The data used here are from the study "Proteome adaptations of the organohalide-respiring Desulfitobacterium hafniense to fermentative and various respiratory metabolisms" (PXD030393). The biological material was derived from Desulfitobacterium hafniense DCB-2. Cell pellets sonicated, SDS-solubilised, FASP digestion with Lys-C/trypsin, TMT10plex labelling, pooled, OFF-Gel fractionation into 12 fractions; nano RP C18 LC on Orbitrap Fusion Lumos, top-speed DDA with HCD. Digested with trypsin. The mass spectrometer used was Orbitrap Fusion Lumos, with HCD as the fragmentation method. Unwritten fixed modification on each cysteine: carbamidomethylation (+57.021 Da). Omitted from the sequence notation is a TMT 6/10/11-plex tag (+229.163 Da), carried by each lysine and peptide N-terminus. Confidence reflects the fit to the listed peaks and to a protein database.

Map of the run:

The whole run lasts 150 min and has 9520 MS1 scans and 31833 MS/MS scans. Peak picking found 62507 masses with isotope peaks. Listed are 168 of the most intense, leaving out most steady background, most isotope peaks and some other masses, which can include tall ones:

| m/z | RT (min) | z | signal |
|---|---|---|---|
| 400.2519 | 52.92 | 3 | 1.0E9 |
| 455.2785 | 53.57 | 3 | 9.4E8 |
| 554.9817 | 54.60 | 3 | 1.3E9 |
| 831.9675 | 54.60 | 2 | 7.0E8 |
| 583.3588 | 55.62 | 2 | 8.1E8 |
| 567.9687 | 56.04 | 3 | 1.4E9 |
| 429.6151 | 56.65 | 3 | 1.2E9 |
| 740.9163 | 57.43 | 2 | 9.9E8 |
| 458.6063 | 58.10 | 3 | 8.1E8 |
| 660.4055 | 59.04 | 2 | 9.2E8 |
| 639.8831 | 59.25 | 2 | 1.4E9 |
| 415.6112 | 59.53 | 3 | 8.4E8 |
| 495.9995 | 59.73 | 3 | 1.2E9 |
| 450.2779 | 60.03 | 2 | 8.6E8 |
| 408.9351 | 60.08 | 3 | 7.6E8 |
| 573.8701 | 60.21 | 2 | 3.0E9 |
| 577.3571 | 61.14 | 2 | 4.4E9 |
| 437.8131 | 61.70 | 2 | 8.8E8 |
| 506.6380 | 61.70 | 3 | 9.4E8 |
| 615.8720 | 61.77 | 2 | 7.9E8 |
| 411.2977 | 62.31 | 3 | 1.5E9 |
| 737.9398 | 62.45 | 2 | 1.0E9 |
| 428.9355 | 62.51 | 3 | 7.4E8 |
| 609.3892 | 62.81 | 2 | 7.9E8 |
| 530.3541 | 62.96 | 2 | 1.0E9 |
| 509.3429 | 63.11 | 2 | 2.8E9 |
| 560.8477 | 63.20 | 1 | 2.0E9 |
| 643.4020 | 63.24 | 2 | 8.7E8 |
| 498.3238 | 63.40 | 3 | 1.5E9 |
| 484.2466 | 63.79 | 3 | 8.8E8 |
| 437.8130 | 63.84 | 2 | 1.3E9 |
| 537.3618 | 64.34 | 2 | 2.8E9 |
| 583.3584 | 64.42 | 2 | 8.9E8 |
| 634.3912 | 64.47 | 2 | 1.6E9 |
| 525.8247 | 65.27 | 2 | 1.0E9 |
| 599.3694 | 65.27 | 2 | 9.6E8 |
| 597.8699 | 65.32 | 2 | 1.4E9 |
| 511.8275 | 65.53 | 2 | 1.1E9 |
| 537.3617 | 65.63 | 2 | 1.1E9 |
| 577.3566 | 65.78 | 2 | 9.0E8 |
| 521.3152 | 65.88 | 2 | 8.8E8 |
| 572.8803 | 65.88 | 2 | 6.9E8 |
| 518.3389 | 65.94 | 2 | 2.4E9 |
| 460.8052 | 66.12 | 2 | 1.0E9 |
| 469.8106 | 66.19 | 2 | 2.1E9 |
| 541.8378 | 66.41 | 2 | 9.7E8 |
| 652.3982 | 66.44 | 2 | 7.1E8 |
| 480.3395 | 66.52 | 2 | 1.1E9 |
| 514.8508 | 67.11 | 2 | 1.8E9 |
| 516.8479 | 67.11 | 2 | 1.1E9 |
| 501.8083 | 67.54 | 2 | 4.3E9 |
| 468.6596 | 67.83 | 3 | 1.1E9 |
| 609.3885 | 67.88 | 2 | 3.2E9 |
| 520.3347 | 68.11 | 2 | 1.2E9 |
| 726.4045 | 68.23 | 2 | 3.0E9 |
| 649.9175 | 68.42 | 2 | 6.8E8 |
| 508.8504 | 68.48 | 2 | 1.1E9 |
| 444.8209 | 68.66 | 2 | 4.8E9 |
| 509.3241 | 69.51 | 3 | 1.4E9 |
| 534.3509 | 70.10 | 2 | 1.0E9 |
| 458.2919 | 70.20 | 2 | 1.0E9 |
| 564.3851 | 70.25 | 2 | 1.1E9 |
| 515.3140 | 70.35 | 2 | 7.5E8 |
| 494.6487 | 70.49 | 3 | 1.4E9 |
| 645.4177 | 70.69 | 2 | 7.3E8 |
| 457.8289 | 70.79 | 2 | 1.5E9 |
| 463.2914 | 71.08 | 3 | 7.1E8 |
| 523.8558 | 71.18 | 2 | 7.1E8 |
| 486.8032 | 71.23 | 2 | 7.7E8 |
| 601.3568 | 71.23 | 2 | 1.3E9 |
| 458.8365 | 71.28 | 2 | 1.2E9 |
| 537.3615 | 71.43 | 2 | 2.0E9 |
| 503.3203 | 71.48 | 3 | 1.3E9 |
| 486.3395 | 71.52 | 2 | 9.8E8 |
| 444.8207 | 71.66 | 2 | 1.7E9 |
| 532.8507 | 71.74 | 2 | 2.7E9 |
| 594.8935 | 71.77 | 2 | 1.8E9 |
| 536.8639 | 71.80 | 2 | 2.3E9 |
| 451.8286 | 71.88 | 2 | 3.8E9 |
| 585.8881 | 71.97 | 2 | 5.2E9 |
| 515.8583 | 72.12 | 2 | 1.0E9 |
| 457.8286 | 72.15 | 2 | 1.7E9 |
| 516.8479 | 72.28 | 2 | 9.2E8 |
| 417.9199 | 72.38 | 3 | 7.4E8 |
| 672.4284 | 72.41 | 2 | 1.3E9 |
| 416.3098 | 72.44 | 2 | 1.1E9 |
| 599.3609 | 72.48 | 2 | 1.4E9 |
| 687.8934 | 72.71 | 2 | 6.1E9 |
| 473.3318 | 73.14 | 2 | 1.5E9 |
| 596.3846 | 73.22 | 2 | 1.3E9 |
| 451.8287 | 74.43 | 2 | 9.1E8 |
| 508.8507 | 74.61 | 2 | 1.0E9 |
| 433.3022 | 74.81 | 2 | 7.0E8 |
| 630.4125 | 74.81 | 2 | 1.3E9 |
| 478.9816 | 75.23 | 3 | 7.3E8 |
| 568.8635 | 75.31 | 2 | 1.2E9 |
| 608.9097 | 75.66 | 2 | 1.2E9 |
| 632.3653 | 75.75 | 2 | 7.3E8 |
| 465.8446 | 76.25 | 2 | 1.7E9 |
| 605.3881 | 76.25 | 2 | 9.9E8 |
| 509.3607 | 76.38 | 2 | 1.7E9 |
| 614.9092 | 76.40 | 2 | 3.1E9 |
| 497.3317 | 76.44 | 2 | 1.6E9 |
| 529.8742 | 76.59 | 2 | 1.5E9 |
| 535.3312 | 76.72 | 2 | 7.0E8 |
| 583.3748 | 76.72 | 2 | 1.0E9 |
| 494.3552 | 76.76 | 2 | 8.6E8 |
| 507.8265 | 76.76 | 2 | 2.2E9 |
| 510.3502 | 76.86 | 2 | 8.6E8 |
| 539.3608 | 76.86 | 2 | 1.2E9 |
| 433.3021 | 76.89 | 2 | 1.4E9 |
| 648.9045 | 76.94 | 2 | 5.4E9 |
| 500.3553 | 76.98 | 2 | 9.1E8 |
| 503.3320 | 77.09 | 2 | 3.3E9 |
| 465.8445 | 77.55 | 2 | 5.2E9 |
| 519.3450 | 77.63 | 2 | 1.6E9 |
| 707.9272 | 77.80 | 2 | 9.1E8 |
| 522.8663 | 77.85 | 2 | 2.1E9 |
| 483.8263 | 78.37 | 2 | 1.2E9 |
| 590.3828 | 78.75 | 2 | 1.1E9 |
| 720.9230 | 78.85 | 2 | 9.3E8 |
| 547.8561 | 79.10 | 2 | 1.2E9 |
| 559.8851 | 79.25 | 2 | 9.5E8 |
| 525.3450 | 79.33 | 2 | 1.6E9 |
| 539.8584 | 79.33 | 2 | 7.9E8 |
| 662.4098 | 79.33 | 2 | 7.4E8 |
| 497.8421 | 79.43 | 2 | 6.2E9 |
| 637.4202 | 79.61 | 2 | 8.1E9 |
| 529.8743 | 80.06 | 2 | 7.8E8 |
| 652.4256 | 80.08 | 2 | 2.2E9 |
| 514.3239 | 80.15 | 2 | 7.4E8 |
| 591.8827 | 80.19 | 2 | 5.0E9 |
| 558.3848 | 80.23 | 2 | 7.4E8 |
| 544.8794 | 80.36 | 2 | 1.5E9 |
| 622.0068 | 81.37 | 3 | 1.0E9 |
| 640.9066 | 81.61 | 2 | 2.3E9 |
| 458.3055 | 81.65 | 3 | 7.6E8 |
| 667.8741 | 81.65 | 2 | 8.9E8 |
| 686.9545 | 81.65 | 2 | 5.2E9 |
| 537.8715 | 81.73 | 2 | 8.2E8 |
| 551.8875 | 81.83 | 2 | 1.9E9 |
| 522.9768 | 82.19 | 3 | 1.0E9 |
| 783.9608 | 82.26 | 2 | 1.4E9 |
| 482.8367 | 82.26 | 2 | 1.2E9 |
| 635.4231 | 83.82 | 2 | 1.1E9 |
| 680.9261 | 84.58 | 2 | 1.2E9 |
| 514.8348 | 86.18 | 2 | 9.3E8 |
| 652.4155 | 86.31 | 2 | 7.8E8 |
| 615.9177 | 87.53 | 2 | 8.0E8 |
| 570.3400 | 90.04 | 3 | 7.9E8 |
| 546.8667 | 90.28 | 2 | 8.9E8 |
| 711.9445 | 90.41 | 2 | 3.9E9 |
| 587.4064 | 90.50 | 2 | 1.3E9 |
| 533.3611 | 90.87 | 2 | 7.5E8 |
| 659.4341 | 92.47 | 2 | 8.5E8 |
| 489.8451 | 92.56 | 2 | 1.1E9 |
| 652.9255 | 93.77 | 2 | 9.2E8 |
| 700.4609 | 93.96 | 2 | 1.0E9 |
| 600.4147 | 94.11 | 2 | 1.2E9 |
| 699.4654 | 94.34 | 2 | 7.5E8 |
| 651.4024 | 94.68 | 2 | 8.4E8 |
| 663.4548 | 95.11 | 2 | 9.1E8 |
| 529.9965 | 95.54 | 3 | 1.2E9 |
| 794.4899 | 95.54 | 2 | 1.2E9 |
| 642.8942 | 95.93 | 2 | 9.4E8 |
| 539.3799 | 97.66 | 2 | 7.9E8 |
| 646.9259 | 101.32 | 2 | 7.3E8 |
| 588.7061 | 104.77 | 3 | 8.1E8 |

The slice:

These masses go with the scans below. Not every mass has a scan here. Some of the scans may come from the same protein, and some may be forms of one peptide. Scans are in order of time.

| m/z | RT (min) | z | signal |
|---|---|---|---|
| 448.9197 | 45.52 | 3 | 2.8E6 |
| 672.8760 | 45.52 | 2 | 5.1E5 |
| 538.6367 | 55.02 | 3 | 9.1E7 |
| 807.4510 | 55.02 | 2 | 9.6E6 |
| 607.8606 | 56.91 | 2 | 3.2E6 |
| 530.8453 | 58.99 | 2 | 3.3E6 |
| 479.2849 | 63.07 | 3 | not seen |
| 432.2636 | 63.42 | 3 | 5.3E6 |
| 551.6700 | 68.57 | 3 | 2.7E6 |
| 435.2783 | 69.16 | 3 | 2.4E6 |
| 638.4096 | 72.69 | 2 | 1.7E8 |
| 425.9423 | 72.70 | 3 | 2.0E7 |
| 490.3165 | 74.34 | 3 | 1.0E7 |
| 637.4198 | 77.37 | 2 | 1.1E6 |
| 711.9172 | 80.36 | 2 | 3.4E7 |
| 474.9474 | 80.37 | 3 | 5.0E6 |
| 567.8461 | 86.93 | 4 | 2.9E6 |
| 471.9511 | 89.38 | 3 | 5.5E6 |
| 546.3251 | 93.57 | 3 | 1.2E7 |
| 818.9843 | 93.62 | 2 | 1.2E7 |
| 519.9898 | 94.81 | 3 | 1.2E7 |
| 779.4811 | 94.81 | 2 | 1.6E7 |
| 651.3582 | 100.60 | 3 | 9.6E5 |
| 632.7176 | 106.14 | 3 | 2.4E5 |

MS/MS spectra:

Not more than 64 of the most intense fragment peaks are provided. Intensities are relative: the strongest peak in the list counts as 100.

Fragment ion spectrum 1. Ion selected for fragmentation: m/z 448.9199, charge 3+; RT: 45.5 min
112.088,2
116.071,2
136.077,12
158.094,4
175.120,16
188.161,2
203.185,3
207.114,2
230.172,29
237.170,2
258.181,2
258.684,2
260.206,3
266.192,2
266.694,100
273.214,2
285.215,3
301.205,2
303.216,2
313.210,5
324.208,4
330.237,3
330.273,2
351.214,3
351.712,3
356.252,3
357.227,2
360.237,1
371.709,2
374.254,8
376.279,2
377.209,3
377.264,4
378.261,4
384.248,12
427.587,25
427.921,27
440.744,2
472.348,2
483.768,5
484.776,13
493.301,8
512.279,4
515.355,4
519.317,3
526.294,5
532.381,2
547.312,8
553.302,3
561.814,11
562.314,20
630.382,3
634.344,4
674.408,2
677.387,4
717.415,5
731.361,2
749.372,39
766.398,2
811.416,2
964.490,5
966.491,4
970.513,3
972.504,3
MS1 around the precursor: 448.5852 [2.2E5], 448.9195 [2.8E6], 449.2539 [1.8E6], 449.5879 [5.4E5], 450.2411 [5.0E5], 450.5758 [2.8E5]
Top candidate: M[Oxidation]AYSDKR 95%
Protein: Glycerate kinase (Dhaf_3291, B8G2F9)
Fragment ions: 266.69 -> y2^2, 749.37 -> b5-64, 230.17 -> whole tag, 427.92 -> p-64^3 M+1, 427.59 -> p-64^3, 175.12 -> y1, 484.78 -> y6^2, 136.08 -> Imm-Y, 384.25 -> b2-64, 547.31 -> b3-64, 717.42 -> y4-17, 324.21 -> y3^2, 634.34 -> b4-64, 515.36 -> y2-17, 158.09 -> y1-17, 630.38 -> y3-17, 377.21 -> b1, 258.18 -> y2-17^2, 532.38 -> y2, 440.74 -> y5-17^2, 112.09 -> Imm-R-17

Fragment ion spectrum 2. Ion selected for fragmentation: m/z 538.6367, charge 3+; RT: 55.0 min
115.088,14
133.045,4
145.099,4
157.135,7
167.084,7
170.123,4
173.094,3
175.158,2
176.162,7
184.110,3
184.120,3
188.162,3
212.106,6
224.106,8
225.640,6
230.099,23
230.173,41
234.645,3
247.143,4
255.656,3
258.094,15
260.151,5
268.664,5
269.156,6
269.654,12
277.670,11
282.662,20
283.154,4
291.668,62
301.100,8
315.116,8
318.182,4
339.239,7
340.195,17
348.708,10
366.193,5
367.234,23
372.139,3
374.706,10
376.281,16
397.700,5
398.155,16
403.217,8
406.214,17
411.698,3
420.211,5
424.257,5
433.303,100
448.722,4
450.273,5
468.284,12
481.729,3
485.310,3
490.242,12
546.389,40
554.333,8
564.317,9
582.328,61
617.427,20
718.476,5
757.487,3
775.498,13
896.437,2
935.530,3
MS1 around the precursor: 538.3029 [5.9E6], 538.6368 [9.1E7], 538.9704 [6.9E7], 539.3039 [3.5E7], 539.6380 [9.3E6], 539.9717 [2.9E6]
Top candidate: HTNPCGTALGK 99%
Protein: Bifunctional purine biosynthesis protein PurH (purH, B8FP05)
Fragment ions: 433.30 -> y2, 291.67 -> b3^2, 582.33 -> b3, 230.17 -> whole tag, 546.39 -> y3, 367.23 -> b1, 230.10 -> int. PC-28, 617.43 -> y4, 282.66 -> b3-18^2, 340.20 -> b4^2, 376.28 -> y1, 258.09 -> int. PC, 775.50 -> y6, 468.28 -> b2, 490.24 -> b7-18^2, 564.32 -> b3-18, 554.33 -> a3, 315.12 -> int. PCG, 339.24 -> a1, 212.11 -> int. NP, 225.64 -> b2-18^2, 718.48 -> y5, 420.21 -> b5^2, 450.27 -> b2-18, 145.10 -> int. TA-28, 283.15 -> b3-17^2, 448.72 -> b6^2, 133.05 -> Imm-C(cam), 184.12 -> b1^2, 234.65 -> b2^2, 757.49 -> y6-18, 184.11 -> int. NP-28, 411.70 -> b5-17^2, 372.14 -> int. NPC, 173.09 -> int. TA, 935.53 -> y7, 896.44 -> b6

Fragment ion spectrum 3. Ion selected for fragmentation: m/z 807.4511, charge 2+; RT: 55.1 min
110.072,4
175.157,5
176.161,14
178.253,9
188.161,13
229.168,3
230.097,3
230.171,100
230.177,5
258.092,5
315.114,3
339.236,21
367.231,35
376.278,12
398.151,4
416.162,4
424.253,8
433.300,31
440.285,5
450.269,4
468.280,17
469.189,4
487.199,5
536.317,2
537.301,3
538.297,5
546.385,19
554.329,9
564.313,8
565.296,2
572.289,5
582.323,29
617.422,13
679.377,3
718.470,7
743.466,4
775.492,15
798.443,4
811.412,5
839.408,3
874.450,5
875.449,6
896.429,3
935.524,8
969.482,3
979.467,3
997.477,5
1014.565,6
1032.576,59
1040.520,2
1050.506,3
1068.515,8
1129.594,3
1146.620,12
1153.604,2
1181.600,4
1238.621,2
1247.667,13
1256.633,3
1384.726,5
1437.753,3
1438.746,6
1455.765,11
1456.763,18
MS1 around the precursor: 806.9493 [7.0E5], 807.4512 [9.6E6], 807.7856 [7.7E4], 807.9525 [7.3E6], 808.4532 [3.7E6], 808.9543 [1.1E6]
The same neutral mass as scan 2, in a different charge state and at about the same time. Shared peaks include that scan's b6, y1, y2, y3, y4, y5, y6 and y7.
Top candidate: HTNPCGTALGK 99%
Protein: Bifunctional purine biosynthesis protein PurH (purH, B8FP05)
Fragment ions: 230.17 -> whole tag, 1032.58 -> y8, 367.23 -> b1, 433.30 -> y2, 582.32 -> b3, 339.24 -> a1, 546.39 -> y3, 468.28 -> b2, 775.49 -> y6, 617.42 -> y4, 1247.67 -> y10, 376.28 -> y1, 1146.62 -> y9, 554.33 -> a3, 564.31 -> b3-18, 1068.52 -> b8, 935.52 -> y7, 718.47 -> y5, 1014.57 -> y8-18, 258.09 -> int. PC, 997.48 -> b7, 487.20 -> int. PCGTA, 440.29 -> a2, 811.41 -> a5, 450.27 -> b2-18, 416.16 -> int. PCGT, 1181.60 -> b9, 798.44 -> p-18^2, 110.07 -> Imm-H, 230.10 -> int. PC-28, 979.47 -> b7-18, 839.41 -> b5, 969.48 -> a7, 679.38 -> b4, 1129.59 -> y9-17, 896.43 -> b6, 315.11 -> int. PCG, 1050.51 -> b8-18, 1153.60 -> a9, 1238.62 -> b10, 565.30 -> b3-17, 1040.52 -> a8

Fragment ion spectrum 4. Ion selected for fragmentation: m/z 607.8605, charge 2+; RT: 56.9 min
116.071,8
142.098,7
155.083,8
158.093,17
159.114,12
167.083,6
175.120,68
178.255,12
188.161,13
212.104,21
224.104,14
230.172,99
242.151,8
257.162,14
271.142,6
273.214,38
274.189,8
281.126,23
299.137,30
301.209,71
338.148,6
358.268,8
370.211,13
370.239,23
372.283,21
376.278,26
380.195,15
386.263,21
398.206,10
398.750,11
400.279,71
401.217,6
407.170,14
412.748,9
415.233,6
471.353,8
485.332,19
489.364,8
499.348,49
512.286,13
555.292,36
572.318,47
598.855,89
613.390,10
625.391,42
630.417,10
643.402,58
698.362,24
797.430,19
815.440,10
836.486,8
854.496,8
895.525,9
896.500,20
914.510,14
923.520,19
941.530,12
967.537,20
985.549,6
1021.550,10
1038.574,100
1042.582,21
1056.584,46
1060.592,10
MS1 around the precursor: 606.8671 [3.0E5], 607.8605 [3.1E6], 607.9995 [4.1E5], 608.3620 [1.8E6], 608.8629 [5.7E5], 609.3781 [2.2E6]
Top candidate: unidentified

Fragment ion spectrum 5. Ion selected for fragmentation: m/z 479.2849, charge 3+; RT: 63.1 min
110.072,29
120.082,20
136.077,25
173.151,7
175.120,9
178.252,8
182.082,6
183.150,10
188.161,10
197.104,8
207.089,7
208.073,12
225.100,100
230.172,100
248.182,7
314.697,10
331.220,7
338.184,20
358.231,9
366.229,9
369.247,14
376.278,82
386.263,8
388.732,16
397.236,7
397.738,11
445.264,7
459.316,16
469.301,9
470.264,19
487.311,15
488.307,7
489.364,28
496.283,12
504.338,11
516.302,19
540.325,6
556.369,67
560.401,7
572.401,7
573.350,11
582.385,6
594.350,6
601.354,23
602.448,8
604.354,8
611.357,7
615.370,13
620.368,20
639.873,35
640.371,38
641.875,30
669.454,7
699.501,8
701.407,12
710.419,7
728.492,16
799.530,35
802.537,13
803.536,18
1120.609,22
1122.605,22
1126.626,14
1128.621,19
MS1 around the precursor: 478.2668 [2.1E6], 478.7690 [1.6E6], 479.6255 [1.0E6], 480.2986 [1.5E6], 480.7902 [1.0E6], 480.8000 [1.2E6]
Top candidate: GASAVYGPQK 99%
Protein: Glycerate kinase (Dhaf_3291, B8G2F9)
Fragment ions: 230.17 -> whole tag, 376.28 -> y1, 136.08 -> Imm-Y, 516.30 -> b4, 487.31 -> y2-17, 615.37 -> b5, 504.34 -> y2, 358.23 -> b2, 488.31 -> a4, 445.26 -> b3

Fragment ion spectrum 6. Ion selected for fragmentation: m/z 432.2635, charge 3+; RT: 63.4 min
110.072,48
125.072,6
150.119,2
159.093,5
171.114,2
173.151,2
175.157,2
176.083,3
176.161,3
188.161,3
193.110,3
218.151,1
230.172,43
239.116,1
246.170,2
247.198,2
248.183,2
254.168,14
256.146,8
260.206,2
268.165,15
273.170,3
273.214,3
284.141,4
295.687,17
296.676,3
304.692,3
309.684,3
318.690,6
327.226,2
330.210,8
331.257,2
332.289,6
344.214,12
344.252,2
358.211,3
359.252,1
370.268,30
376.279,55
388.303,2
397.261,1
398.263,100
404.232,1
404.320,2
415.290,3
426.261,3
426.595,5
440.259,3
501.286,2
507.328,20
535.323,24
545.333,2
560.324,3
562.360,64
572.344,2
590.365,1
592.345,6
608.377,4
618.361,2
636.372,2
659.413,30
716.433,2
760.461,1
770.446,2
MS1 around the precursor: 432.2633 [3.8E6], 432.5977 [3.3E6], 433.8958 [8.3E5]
Top candidate: PAHTPWK 98%
Protein: Bifunctional purine biosynthesis protein PurH (purH, B8FP05)
Fragment ions: 398.26 -> b2, 562.36 -> y2, 376.28 -> y1, 110.07 -> Imm-H, 230.17 -> whole tag, 659.41 -> y3, 370.27 -> a2, 535.32 -> b3, 507.33 -> a3, 268.17 -> b3^2, 330.21 -> y3^2, 256.15 -> int. PW-28, 318.69 -> b4^2, 159.09 -> Imm-W, 284.14 -> int. PW, 608.38 -> a4, 309.68 -> b4-18^2, 358.21 -> b5-18^2, 440.26 -> y5-18^2, 426.26 -> p-18^3, 273.17 -> y2-17^2, 327.23 -> b1, 636.37 -> b4, 545.33 -> y2-17, 618.36 -> b4-18, 760.46 -> y4, 359.25 -> y1-17, 239.12 -> int. HT

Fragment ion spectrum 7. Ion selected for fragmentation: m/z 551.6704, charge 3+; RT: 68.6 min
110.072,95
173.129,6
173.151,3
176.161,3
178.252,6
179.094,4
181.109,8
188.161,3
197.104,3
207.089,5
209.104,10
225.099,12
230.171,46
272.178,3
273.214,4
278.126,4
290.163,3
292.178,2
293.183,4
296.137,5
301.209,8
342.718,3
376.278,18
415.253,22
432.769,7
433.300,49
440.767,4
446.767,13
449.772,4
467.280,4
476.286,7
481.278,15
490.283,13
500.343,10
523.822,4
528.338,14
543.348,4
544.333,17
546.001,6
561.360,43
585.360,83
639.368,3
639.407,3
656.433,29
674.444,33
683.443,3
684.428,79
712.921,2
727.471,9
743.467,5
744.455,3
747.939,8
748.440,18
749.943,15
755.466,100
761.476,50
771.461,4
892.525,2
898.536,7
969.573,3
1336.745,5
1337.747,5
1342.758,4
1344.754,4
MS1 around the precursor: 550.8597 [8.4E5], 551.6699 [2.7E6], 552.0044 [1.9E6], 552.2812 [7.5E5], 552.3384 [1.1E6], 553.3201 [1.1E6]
Top candidate: ANLGVAHSLQGK 99%
Protein: RarD protein, DMT superfamily transporter (Dhaf_2317, B8FTB4)
Fragment ions: 755.47 -> b6, 110.07 -> Imm-H, 585.36 -> b4, 684.43 -> b5, 761.48 -> y5, 433.30 -> y2, 230.17 -> whole tag, 561.36 -> y3, 674.44 -> y4, 656.43 -> y4-18, 415.25 -> b2, 376.28 -> y1, 544.33 -> y3-17, 481.28 -> b8-18^2, 528.34 -> b3, 490.28 -> b8^2, 446.77 -> b7^2, 225.10 -> int. HS, 209.10 -> int. AH, 500.34 -> a3, 727.47 -> a6, 181.11 -> int. AH-28, 301.21 -> b1, 476.29 -> y7-18^2, 898.54 -> y6, 296.14 -> int. AHS, 207.09 -> int. HS-18, 743.47 -> y5-18, 273.21 -> a1, 278.13 -> int. AHS-18, 440.77 -> y6-18^2, 543.35 -> y3-18, 449.77 -> y6^2, 744.46 -> y5-17, 969.57 -> y7, 197.10 -> int. HS-28, 639.37 -> b11^2, 892.53 -> b7

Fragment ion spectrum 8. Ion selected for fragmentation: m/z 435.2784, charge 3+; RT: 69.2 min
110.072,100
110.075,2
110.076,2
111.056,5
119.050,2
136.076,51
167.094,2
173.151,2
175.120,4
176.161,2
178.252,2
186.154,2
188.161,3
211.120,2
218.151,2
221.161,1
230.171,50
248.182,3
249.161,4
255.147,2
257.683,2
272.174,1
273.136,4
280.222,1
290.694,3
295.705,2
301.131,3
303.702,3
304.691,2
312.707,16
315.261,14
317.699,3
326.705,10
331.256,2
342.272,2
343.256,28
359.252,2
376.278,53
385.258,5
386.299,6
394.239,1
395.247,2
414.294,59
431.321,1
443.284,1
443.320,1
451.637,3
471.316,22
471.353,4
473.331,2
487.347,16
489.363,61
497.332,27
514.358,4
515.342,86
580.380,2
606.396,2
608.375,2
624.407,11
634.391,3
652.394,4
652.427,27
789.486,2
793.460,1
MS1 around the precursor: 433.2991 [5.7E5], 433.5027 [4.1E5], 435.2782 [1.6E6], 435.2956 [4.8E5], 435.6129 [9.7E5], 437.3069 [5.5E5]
Top candidate: IATHYLK 99%
Protein: UPF0102 protein Dhaf_3740 (Dhaf_3740, B8FRJ6) (or a close relative)
Fragment ions: 110.07 -> Imm-H, 515.34 -> b3, 489.36 -> y2, 414.29 -> b2, 376.28 -> y1, 136.08 -> Imm-Y, 230.17 -> whole tag, 343.26 -> b1, 497.33 -> b3-18, 652.43 -> y3, 487.35 -> a3, 315.26 -> a1, 326.71 -> b4^2, 386.30 -> a2, 273.14 -> int. HY-28, 471.35 -> y2-18, 301.13 -> int. HY, 634.39 -> b4-18, 317.70 -> b4-18^2, 789.49 -> y4, 395.25 -> y4^2, 359.25 -> y1-17

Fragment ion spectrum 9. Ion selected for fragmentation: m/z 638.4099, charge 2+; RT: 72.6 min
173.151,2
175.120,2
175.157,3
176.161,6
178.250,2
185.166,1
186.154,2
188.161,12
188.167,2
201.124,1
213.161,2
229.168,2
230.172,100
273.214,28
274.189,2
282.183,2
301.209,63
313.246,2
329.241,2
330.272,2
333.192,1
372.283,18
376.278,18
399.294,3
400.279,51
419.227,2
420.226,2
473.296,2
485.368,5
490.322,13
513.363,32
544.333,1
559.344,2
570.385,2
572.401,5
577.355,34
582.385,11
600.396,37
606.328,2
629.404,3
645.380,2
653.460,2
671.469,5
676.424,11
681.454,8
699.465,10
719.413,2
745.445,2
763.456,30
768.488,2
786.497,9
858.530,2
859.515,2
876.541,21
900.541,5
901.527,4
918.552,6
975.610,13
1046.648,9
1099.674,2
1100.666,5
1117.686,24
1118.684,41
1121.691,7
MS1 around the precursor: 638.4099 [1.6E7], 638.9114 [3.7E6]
Top candidate: AVLSVSNK 99%
Protein: Bifunctional purine biosynthesis protein PurH (purH, B8FP05)
Fragment ions: 230.17 -> whole tag, 301.21 -> b1, 400.28 -> b2, 600.40 -> b4, 577.36 -> y3, 513.36 -> b3, 763.46 -> y5, 273.21 -> a1, 876.54 -> y6, 372.28 -> a2, 376.28 -> y1, 975.61 -> y7, 490.32 -> y2, 676.42 -> y4, 582.39 -> b4-18, 699.47 -> b5, 786.50 -> b6, 681.45 -> b5-18, 900.54 -> b7, 485.37 -> a3, 671.47 -> a5, 572.40 -> a4, 629.40 -> p-18^2, 473.30 -> y2-17, 559.34 -> y3-18, 745.45 -> y5-18, 859.52 -> y6-17, 858.53 -> y6-18, 213.16 -> int. VL, 768.49 -> b6-18, 201.12 -> int. LS, 185.17 -> int. VL-28

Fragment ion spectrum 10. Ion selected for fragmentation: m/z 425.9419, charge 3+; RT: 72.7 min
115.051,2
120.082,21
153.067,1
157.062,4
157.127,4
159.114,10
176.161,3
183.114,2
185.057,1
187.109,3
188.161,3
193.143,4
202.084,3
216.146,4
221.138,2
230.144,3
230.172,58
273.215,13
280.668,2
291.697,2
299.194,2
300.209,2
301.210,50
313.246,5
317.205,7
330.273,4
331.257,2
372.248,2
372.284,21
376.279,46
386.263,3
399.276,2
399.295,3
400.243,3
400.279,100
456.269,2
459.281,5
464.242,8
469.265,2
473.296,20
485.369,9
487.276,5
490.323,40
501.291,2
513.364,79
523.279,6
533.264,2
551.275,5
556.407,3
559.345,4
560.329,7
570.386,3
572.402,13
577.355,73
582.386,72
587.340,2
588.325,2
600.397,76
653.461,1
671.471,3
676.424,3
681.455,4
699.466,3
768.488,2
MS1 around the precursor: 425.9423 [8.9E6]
The same neutral mass as scan 9, at another charge and at about the same time. The peaks in common include that scan's b2, b3, b4, b5, y1, y2, y3 and y4.
Top candidate: AVLSVSNK 99%
Protein: Bifunctional purine biosynthesis protein PurH (purH, B8FP05)
Fragment ions: 400.28 -> b2, 513.36 -> b3, 600.40 -> b4, 577.36 -> y3, 582.39 -> b4-18, 230.17 -> whole tag, 301.21 -> b1, 376.28 -> y1, 490.32 -> y2, 372.28 -> a2, 473.30 -> y2-17, 572.40 -> a4, 273.22 -> a1, 159.11 -> int. SV-28, 485.37 -> a3, 560.33 -> y3-17, 559.35 -> y3-18, 681.46 -> b5-18, 699.47 -> b5, 676.42 -> y4, 671.47 -> a5, 187.11 -> int. SV, 202.08 -> int. SN, 768.49 -> b6-18, 280.67 -> y3-17^2

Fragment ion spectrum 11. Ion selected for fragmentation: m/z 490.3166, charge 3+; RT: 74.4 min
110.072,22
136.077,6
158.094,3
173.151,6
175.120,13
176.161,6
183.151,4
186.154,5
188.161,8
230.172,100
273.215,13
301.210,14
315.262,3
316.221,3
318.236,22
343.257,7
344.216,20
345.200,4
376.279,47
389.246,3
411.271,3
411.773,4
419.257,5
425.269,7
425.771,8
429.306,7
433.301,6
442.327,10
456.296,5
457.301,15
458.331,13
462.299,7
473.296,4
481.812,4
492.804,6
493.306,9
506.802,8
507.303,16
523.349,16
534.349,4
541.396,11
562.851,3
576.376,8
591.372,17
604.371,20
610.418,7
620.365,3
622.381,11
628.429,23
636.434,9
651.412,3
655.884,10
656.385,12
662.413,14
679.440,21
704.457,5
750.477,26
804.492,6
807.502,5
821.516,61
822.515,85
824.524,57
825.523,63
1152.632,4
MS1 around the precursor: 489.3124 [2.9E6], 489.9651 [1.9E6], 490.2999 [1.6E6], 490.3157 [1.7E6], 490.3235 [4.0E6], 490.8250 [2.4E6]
Top candidate: LVVSHLGTGK 99%
Protein: Negative regulator of genetic competence (Dhaf_4102, B8FTL9)
Fragment ions: 230.17 -> whole tag, 376.28 -> y1, 628.43 -> b4, 110.07 -> Imm-H, 344.22 -> y5-17^2, 591.37 -> y4, 541.40 -> b3, 442.33 -> b2, 610.42 -> b4-18, 343.26 -> b1, 433.30 -> y2, 704.46 -> y5, 534.35 -> y3, 315.26 -> a1

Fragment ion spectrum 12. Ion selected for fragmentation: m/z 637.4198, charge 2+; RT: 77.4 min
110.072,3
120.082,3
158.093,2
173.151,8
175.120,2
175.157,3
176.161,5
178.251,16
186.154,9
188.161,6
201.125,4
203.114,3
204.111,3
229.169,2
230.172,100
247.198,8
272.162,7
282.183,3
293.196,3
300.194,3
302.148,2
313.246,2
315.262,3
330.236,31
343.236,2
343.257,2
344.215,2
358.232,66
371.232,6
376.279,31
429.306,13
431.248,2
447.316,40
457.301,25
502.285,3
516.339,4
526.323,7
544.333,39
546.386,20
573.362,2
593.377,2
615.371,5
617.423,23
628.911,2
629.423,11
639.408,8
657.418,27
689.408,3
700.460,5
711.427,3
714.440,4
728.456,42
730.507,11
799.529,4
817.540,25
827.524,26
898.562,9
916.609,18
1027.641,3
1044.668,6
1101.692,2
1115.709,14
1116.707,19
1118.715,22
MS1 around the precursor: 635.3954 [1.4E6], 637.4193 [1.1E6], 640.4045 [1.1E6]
Top candidate: QVSLAVAK 99%
Protein: ABC transporter related (Dhaf_3888, B8FSB6)
Fragment ions: 230.17 -> whole tag, 358.23 -> b1, 728.46 -> b5, 447.32 -> y2, 544.33 -> b3, 376.28 -> y1, 330.24 -> a1, 657.42 -> b4, 827.52 -> b6, 457.30 -> b2, 817.54 -> y6, 617.42 -> y4, 546.39 -> y3, 916.61 -> y7, 429.31 -> a2, 629.42 -> a4, 730.51 -> y5, 898.56 -> b7, 639.41 -> b4-18, 272.16 -> int. SLA, 526.32 -> b3-18, 371.23 -> int. VSLA, 700.46 -> a5, 799.53 -> y6-18, 201.13 -> int. SL, 516.34 -> a3, 711.43 -> b5-17, 282.18 -> int. VSL-18, 300.19 -> int. VSL, 628.91 -> p-17^2

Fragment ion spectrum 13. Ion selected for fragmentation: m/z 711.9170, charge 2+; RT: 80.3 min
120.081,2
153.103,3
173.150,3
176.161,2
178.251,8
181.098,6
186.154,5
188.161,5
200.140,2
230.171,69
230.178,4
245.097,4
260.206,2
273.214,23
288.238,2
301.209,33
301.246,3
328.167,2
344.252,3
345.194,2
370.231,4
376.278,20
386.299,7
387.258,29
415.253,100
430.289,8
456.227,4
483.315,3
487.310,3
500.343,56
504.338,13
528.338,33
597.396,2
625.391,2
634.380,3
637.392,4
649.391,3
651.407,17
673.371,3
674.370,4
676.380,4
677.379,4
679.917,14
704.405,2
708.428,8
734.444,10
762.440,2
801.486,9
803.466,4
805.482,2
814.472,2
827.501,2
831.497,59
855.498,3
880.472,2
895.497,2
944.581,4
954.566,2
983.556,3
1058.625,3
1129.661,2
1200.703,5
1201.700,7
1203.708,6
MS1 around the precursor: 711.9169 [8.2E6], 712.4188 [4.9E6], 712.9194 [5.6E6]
Top candidate: ANIPM[Oxidation]FQK 99%
Protein: ATP-dependent endonuclease of the OLD family-like protein (Dhaf_4449, B8FVQ2)
Fragment ions: 415.25 -> b2, 230.17 -> whole tag, 831.50 -> y5-64, 500.34 -> a3, 301.21 -> b1, 528.34 -> b3, 387.26 -> a2, 273.21 -> a1, 376.28 -> y1, 651.41 -> y3, 679.92 -> p-64^2, 504.34 -> y2, 734.44 -> y4-64, 708.43 -> b5-64, 944.58 -> y6-64, 245.10 -> int. PM[Oxidation], 634.38 -> y3-17, 487.31 -> y2-17, 855.50 -> b6-64, 1058.63 -> y7-64, 983.56 -> b7-64, 625.39 -> b4, 120.08 -> Imm-F, 895.50 -> y5, 597.40 -> a4

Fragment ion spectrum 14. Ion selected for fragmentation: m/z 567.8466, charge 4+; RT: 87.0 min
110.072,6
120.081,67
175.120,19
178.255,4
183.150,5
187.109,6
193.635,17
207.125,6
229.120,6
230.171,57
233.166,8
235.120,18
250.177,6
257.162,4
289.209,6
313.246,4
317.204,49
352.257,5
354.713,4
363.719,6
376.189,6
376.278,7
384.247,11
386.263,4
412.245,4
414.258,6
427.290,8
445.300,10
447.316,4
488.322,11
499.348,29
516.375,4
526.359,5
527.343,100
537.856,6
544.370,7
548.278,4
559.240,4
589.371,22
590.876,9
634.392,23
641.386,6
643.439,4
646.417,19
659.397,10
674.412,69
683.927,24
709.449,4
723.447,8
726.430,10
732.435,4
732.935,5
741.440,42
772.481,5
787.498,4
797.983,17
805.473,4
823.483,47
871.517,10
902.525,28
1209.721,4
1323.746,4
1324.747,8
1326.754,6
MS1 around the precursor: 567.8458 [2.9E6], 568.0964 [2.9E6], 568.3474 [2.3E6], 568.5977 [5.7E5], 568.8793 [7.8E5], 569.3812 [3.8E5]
Top candidate: SPIFIDVSKPHTTIVR 99%
Protein: ATP-dependent endonuclease of the OLD family-like protein (Dhaf_4449, B8FVQ2)
Fragment ions: 527.34 -> b3, 674.41 -> b4, 120.08 -> Imm-F, 230.17 -> whole tag, 317.20 -> b1, 823.48 -> y7, 741.44 -> y11^2, 499.35 -> a3, 902.53 -> b6, 683.93 -> y10^2, 634.39 -> y9^2, 589.37 -> y5, 646.42 -> a4, 175.12 -> y1, 235.12 -> int. PH, 797.98 -> y12^2, 488.32 -> y4, 726.43 -> y6, 659.40 -> int. DVSK, 871.52 -> y13^2, 445.30 -> int. SK, 590.88 -> y8^2, 723.45 -> b9^2, 427.29 -> int. SK-18, 544.37 -> int. VSK, 414.26 -> b2, 110.07 -> Imm-H, 187.11 -> int. VS, 289.21 -> a1, 229.12 -> int. ID, 376.19 -> int. FID, 207.13 -> int. PH-28, 363.72 -> y6^2, 732.94 -> y11-18^2 M+1, 526.36 -> int. VSK-18, 805.47 -> y7-18, 787.50 -> b5, 257.16 -> y2-17, 386.26 -> a2, 412.25 -> y7^2, 732.44 -> y11-18^2, 354.71 -> y6-18^2

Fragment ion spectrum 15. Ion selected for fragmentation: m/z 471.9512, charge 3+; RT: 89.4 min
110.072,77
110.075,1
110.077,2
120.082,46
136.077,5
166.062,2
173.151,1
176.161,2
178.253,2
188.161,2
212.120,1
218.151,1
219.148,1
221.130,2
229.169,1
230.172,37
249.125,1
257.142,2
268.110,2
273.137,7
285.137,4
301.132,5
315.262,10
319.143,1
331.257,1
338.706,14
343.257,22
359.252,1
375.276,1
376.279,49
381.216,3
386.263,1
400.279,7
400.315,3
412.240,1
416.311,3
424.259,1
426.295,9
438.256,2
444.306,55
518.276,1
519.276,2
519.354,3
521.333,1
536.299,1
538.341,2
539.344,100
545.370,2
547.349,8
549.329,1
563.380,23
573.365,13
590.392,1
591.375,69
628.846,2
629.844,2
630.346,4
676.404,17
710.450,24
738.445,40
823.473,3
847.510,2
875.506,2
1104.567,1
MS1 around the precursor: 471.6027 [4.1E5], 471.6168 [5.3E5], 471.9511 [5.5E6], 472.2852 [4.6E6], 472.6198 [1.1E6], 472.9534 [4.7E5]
Top candidate: ITFFHYK 99%
Protein: Beta-lactamase domain protein (Dhaf_1013, B8FYI6)
Fragment ions: 539.34 -> y2, 110.07 -> Imm-H, 591.38 -> b3, 444.31 -> b2, 376.28 -> y1, 120.08 -> Imm-F, 738.45 -> b4, 230.17 -> whole tag, 710.45 -> a4, 563.38 -> a3, 343.26 -> b1, 676.40 -> y3, 338.71 -> y3^2, 573.37 -> b3-18, 315.26 -> a1, 426.30 -> b2-18, 273.14 -> int. HY-28, 136.08 -> Imm-Y, 301.13 -> int. HY, 285.14 -> int. FH, 416.31 -> a2, 823.47 -> y4, 221.13 -> int. TF-28, 257.14 -> int. FH-28, 438.26 -> b5^2, 875.51 -> b5, 847.51 -> a5, 249.13 -> int. TF, 359.25 -> y1-17, 412.24 -> y4^2, 521.33 -> y2-18, 536.30 -> y6^2

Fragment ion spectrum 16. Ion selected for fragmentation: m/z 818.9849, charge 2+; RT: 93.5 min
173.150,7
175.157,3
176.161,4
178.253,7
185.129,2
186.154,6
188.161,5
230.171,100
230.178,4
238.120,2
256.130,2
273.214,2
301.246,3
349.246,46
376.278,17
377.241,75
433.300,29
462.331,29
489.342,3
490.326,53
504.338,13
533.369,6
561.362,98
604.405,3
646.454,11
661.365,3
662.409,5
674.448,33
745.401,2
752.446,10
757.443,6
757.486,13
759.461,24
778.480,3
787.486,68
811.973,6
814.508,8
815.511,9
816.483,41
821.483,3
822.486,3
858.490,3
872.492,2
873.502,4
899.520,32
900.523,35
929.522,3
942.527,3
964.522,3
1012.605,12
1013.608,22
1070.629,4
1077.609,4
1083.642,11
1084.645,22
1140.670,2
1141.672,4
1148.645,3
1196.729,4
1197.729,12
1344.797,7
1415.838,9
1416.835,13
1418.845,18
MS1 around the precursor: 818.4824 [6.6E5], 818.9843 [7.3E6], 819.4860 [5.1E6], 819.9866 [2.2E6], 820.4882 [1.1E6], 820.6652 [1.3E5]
Top candidate: FIALM[Oxidation]GPTGAGK 99%
Protein: ABC transporter related (Dhaf_3888, B8FSB6)
Fragment ions: 230.17 -> whole tag, 561.36 -> b3, 377.24 -> b1, 490.33 -> b2, 349.25 -> a1, 816.48 -> y7, 900.52 -> y8-64 M+1, 674.45 -> b4, 899.52 -> y8-64, 462.33 -> a2, 433.30 -> y2, 759.46 -> y6, 376.28 -> y1, 504.34 -> y3, 757.49 -> b5-64, 1012.61 -> y9-64, 646.45 -> a4, 1083.64 -> y10-64, 814.51 -> b6-64, 533.37 -> a3, 662.41 -> y5, 1196.73 -> y11-64, 821.48 -> b5, 1140.67 -> b10-64, 256.13 -> int. GPT, 238.12 -> int. GPT-18, 185.13 -> int. IA

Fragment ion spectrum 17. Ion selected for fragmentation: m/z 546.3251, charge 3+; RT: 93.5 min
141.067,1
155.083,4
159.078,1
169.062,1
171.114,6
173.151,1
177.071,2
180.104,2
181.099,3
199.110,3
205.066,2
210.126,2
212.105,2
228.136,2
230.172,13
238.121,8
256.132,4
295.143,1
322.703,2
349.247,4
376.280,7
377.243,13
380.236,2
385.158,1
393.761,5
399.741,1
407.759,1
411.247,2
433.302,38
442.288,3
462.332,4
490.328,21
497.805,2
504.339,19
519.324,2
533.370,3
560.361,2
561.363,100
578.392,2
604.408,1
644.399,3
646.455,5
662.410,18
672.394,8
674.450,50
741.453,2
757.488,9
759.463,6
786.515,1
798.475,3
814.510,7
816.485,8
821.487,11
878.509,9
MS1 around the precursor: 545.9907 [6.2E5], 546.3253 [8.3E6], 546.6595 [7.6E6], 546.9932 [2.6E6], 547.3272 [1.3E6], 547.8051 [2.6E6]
The same neutral mass as scan 16, in a different charge state and at about the same time. Shared peaks include that scan's b4, b5, y1, y2, y3, y5, y6 and y7.
Top candidate: FIALM[Oxidation]GPTGAGK 98%
Protein: ABC transporter related (Dhaf_3888, B8FSB6)
Fragment ions: 561.36 -> b3, 674.45 -> b4, 433.30 -> y2, 490.33 -> b2, 504.34 -> y3, 662.41 -> y5, 377.24 -> b1, 230.17 -> whole tag, 821.49 -> b5, 878.51 -> b6, 757.49 -> b5-64, 816.49 -> y7, 238.12 -> int. GPT-18, 376.28 -> y1, 814.51 -> b6-64, 171.11 -> int. PT-28, 759.46 -> y6, 646.46 -> a4, 462.33 -> a2, 155.08 -> int. GP, 256.13 -> int. GPT, 349.25 -> a1, 533.37 -> a3, 644.40 -> y5-18, 181.10 -> int. PT-18, 798.48 -> y7-18, 199.11 -> int. PT, 205.07 -> int. M[Oxidation]G, 380.24 -> y6^2, 177.07 -> int. M[Oxidation]G-28, 322.70 -> y5-18^2, 741.45 -> y6-18, 141.07 -> int. TG-18, 159.08 -> int. TG, 399.74 -> y7-18^2

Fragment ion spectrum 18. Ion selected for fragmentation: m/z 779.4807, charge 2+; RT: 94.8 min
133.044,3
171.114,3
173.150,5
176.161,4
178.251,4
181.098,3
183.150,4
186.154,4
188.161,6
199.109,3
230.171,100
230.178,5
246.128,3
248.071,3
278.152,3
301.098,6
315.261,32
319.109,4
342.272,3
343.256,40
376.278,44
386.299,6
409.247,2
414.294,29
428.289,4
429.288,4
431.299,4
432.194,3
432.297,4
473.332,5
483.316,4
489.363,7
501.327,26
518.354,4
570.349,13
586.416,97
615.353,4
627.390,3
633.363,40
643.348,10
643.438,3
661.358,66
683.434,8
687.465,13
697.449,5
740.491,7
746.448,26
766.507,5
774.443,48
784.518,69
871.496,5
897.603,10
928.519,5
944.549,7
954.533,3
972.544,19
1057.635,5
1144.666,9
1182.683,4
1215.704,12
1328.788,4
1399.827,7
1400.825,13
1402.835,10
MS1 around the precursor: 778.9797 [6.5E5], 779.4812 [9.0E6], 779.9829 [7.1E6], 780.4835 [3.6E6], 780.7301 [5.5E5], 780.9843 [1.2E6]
Top candidate: IASCLPTPLK 99%
Protein: ATP-dependent endonuclease of the OLD family-like protein (Dhaf_4449, B8FVQ2)
Fragment ions: 230.17 -> whole tag, 586.42 -> y3, 784.52 -> y5, 661.36 -> b4, 774.44 -> b5, 376.28 -> y1, 343.26 -> b1, 633.36 -> a4, 315.26 -> a1, 414.29 -> b2, 501.33 -> b3, 746.45 -> a5, 972.54 -> b7, 687.47 -> y4, 1215.70 -> y9, 643.35 -> b4-18, 897.60 -> y6, 1144.67 -> y8, 944.55 -> a7, 489.36 -> y2, 301.10 -> int. ASC-18, 386.30 -> a2, 473.33 -> a3, 1057.64 -> y7, 766.51 -> y5-18, 871.50 -> b6, 319.11 -> int. ASC, 1182.68 -> b9, 483.32 -> b3-18, 954.53 -> b7-18, 181.10 -> int. PT-18, 133.04 -> Imm-C(cam), 171.11 -> int. PT-28, 248.07 -> int. SC, 432.19 -> int. ASCL, 199.11 -> int. PT, 409.25 -> int. LPTP

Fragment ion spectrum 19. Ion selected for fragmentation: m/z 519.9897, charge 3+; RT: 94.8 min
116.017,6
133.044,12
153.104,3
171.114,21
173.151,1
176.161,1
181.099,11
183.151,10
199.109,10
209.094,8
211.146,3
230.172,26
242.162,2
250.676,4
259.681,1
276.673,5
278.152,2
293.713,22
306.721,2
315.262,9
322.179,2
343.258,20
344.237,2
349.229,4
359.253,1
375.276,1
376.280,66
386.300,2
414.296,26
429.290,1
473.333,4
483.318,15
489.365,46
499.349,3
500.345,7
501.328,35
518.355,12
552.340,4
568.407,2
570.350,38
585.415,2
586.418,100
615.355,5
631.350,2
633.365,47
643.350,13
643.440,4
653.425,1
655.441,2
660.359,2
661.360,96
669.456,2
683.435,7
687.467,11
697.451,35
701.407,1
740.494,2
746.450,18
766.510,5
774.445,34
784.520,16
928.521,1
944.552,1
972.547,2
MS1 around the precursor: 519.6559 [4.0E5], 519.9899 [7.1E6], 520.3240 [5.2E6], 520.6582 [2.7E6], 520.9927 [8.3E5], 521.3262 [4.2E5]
The same neutral mass as scan 18, at another charge and at about the same time. Recurring here: that scan's b4, b5, b7, y1, y2, y3, y4 and y5.
Top candidate: IASCLPTPLK 99%
Protein: ATP-dependent endonuclease of the OLD family-like protein (Dhaf_4449, B8FVQ2)
Fragment ions: 586.42 -> y3, 661.36 -> b4, 376.28 -> y1, 633.37 -> a4, 489.37 -> y2, 501.33 -> b3, 774.45 -> b5, 230.17 -> whole tag, 414.30 -> b2, 293.71 -> y3^2, 171.11 -> int. PT-28, 343.26 -> b1, 746.45 -> a5, 784.52 -> y5, 483.32 -> b3-18, 643.35 -> b4-18, 133.04 -> Imm-C(cam), 687.47 -> y4, 181.10 -> int. PT-18, 183.15 -> int. LP-28, 199.11 -> int. PT, 315.26 -> a1, 766.51 -> y5-18, 473.33 -> a3, 211.15 -> int. LP, 386.30 -> a2, 972.55 -> b7, 669.46 -> y4-18, 568.41 -> y3-18, 344.24 -> y4^2, 359.25 -> y1-17, 944.55 -> a7

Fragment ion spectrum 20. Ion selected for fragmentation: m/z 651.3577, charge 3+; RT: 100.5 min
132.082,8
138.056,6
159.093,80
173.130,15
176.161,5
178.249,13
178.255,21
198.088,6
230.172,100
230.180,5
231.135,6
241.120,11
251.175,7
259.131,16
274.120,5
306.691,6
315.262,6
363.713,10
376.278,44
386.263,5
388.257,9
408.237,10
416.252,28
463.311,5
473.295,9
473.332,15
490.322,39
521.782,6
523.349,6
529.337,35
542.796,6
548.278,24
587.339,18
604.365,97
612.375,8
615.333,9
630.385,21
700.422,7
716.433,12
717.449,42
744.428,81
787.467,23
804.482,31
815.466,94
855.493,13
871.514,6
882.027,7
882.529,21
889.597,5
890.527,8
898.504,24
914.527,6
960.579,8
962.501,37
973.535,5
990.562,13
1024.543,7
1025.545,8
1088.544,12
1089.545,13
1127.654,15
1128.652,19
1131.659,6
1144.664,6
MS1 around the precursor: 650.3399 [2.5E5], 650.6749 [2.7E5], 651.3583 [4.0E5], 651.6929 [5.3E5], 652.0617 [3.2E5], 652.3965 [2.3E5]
Top candidate: WITNAM[Oxidation]WSINNK 99%
Protein: ATP-dependent endonuclease of the OLD family-like protein (Dhaf_4449, B8FVQ2)
Fragment ions: 230.17 -> whole tag, 604.37 -> y3, 815.47 -> b5, 744.43 -> b4, 159.09 -> Imm-W, 376.28 -> y1, 717.45 -> y4, 490.32 -> y2, 962.50 -> b6, 529.34 -> b2, 804.48 -> y5, 416.25 -> b1, 898.50 -> b6-64, 787.47 -> a5, 630.39 -> b3, 587.34 -> y3-17, 990.56 -> y6, 716.43 -> a4, 388.26 -> a1, 473.30 -> y2-17, 612.38 -> b3-18, 700.42 -> y4-17, 274.12 -> int. WS, 973.54 -> y6-17

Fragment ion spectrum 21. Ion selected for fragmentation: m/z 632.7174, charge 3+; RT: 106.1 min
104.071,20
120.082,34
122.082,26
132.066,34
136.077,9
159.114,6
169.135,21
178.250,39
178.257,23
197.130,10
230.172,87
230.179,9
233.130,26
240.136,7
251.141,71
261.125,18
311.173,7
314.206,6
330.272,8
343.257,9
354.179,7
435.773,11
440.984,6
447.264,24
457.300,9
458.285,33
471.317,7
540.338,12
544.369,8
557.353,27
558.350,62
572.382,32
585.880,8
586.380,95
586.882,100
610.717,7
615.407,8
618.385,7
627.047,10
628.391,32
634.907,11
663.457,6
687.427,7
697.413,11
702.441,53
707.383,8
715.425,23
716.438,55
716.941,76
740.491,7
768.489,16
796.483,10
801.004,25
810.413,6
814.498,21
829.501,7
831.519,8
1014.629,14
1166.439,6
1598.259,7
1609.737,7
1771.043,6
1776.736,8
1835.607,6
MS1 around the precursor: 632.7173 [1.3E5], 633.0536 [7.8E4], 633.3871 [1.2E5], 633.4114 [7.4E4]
Top candidate: unknown

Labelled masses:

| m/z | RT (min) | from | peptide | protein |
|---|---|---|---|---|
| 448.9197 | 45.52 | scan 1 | M[Oxidation]AYSDKR | Glycerate kinase (B8G2F9) |
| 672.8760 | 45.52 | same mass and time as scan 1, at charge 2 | M[Oxidation]AYSDKR | Glycerate kinase (B8G2F9) |
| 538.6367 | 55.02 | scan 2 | HTNPCGTALGK | purH |
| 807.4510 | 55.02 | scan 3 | HTNPCGTALGK | purH |
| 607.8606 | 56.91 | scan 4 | unknown | - |
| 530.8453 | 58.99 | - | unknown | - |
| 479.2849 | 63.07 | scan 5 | GASAVYGPQK | Glycerate kinase (B8G2F9) |
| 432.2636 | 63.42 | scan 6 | PAHTPWK | purH |
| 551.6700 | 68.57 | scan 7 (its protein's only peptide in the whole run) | ANLGVAHSLQGK | RarD protein, DMT superfamily transporter (B8FTB4) (rests on one peptide) |
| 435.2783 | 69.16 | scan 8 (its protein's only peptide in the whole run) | IATHYLK | Dhaf_3740 (or a close relative) (rests on one peptide) |
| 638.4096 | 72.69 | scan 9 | AVLSVSNK | purH |
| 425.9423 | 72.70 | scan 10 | AVLSVSNK | purH |
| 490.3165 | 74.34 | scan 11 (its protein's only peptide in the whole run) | LVVSHLGTGK | Negative regulator of genetic competence (B8FTL9) (rests on one peptide) |
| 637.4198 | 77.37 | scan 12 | QVSLAVAK | ABC transporter related (B8FSB6) |
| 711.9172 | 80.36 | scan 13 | ANIPM[Oxidation]FQK | ATP-dependent endonuclease of the OLD family-like protein (B8FVQ2) |
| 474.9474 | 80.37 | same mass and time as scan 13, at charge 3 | ANIPM[Oxidation]FQK | ATP-dependent endonuclease of the OLD family-like protein (B8FVQ2) |
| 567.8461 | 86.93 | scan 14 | SPIFIDVSKPHTTIVR | ATP-dependent endonuclease of the OLD family-like protein (B8FVQ2) |
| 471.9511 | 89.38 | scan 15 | ITFFHYK | Beta-lactamase domain protein (B8FYI6) |
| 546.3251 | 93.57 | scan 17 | FIALM[Oxidation]GPTGAGK | ABC transporter related (B8FSB6) |
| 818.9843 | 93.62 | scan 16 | FIALM[Oxidation]GPTGAGK | ABC transporter related (B8FSB6) |
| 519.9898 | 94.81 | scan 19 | IASCLPTPLK | ATP-dependent endonuclease of the OLD family-like protein (B8FVQ2) |
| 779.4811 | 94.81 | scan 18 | IASCLPTPLK | ATP-dependent endonuclease of the OLD family-like protein (B8FVQ2) |
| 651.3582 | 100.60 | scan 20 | WITNAM[Oxidation]WSINNK | ATP-dependent endonuclease of the OLD family-like protein (B8FVQ2) |
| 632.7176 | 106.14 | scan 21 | unknown | - |

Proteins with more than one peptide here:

- Scans 1 and 5: 2 peptides of Glycerate kinase (Dhaf_3291, B8G2F9). These scans cover residues 202-211 and 374-380 of its 380 residues.
- Scans 2, 3, 6, 9 and 10: 3 peptides of Bifunctional purine biosynthesis protein PurH (purH, B8FP05). These scans cover residues 5-12, 280-290 and 364-370 of its 518 residues.
- Scans 12, 16 and 17: 2 peptides of ABC transporter related (Dhaf_3888, B8FSB6). These scans cover residues 24-31 and 34-45 of its 593 residues.
- Scans 13, 14, 18, 19 and 20: 4 peptides of ATP-dependent endonuclease of the OLD family-like protein (Dhaf_4449, B8FVQ2). These scans cover residues 137-146, 332-347, 423-430 and 456-467 of its 564 residues.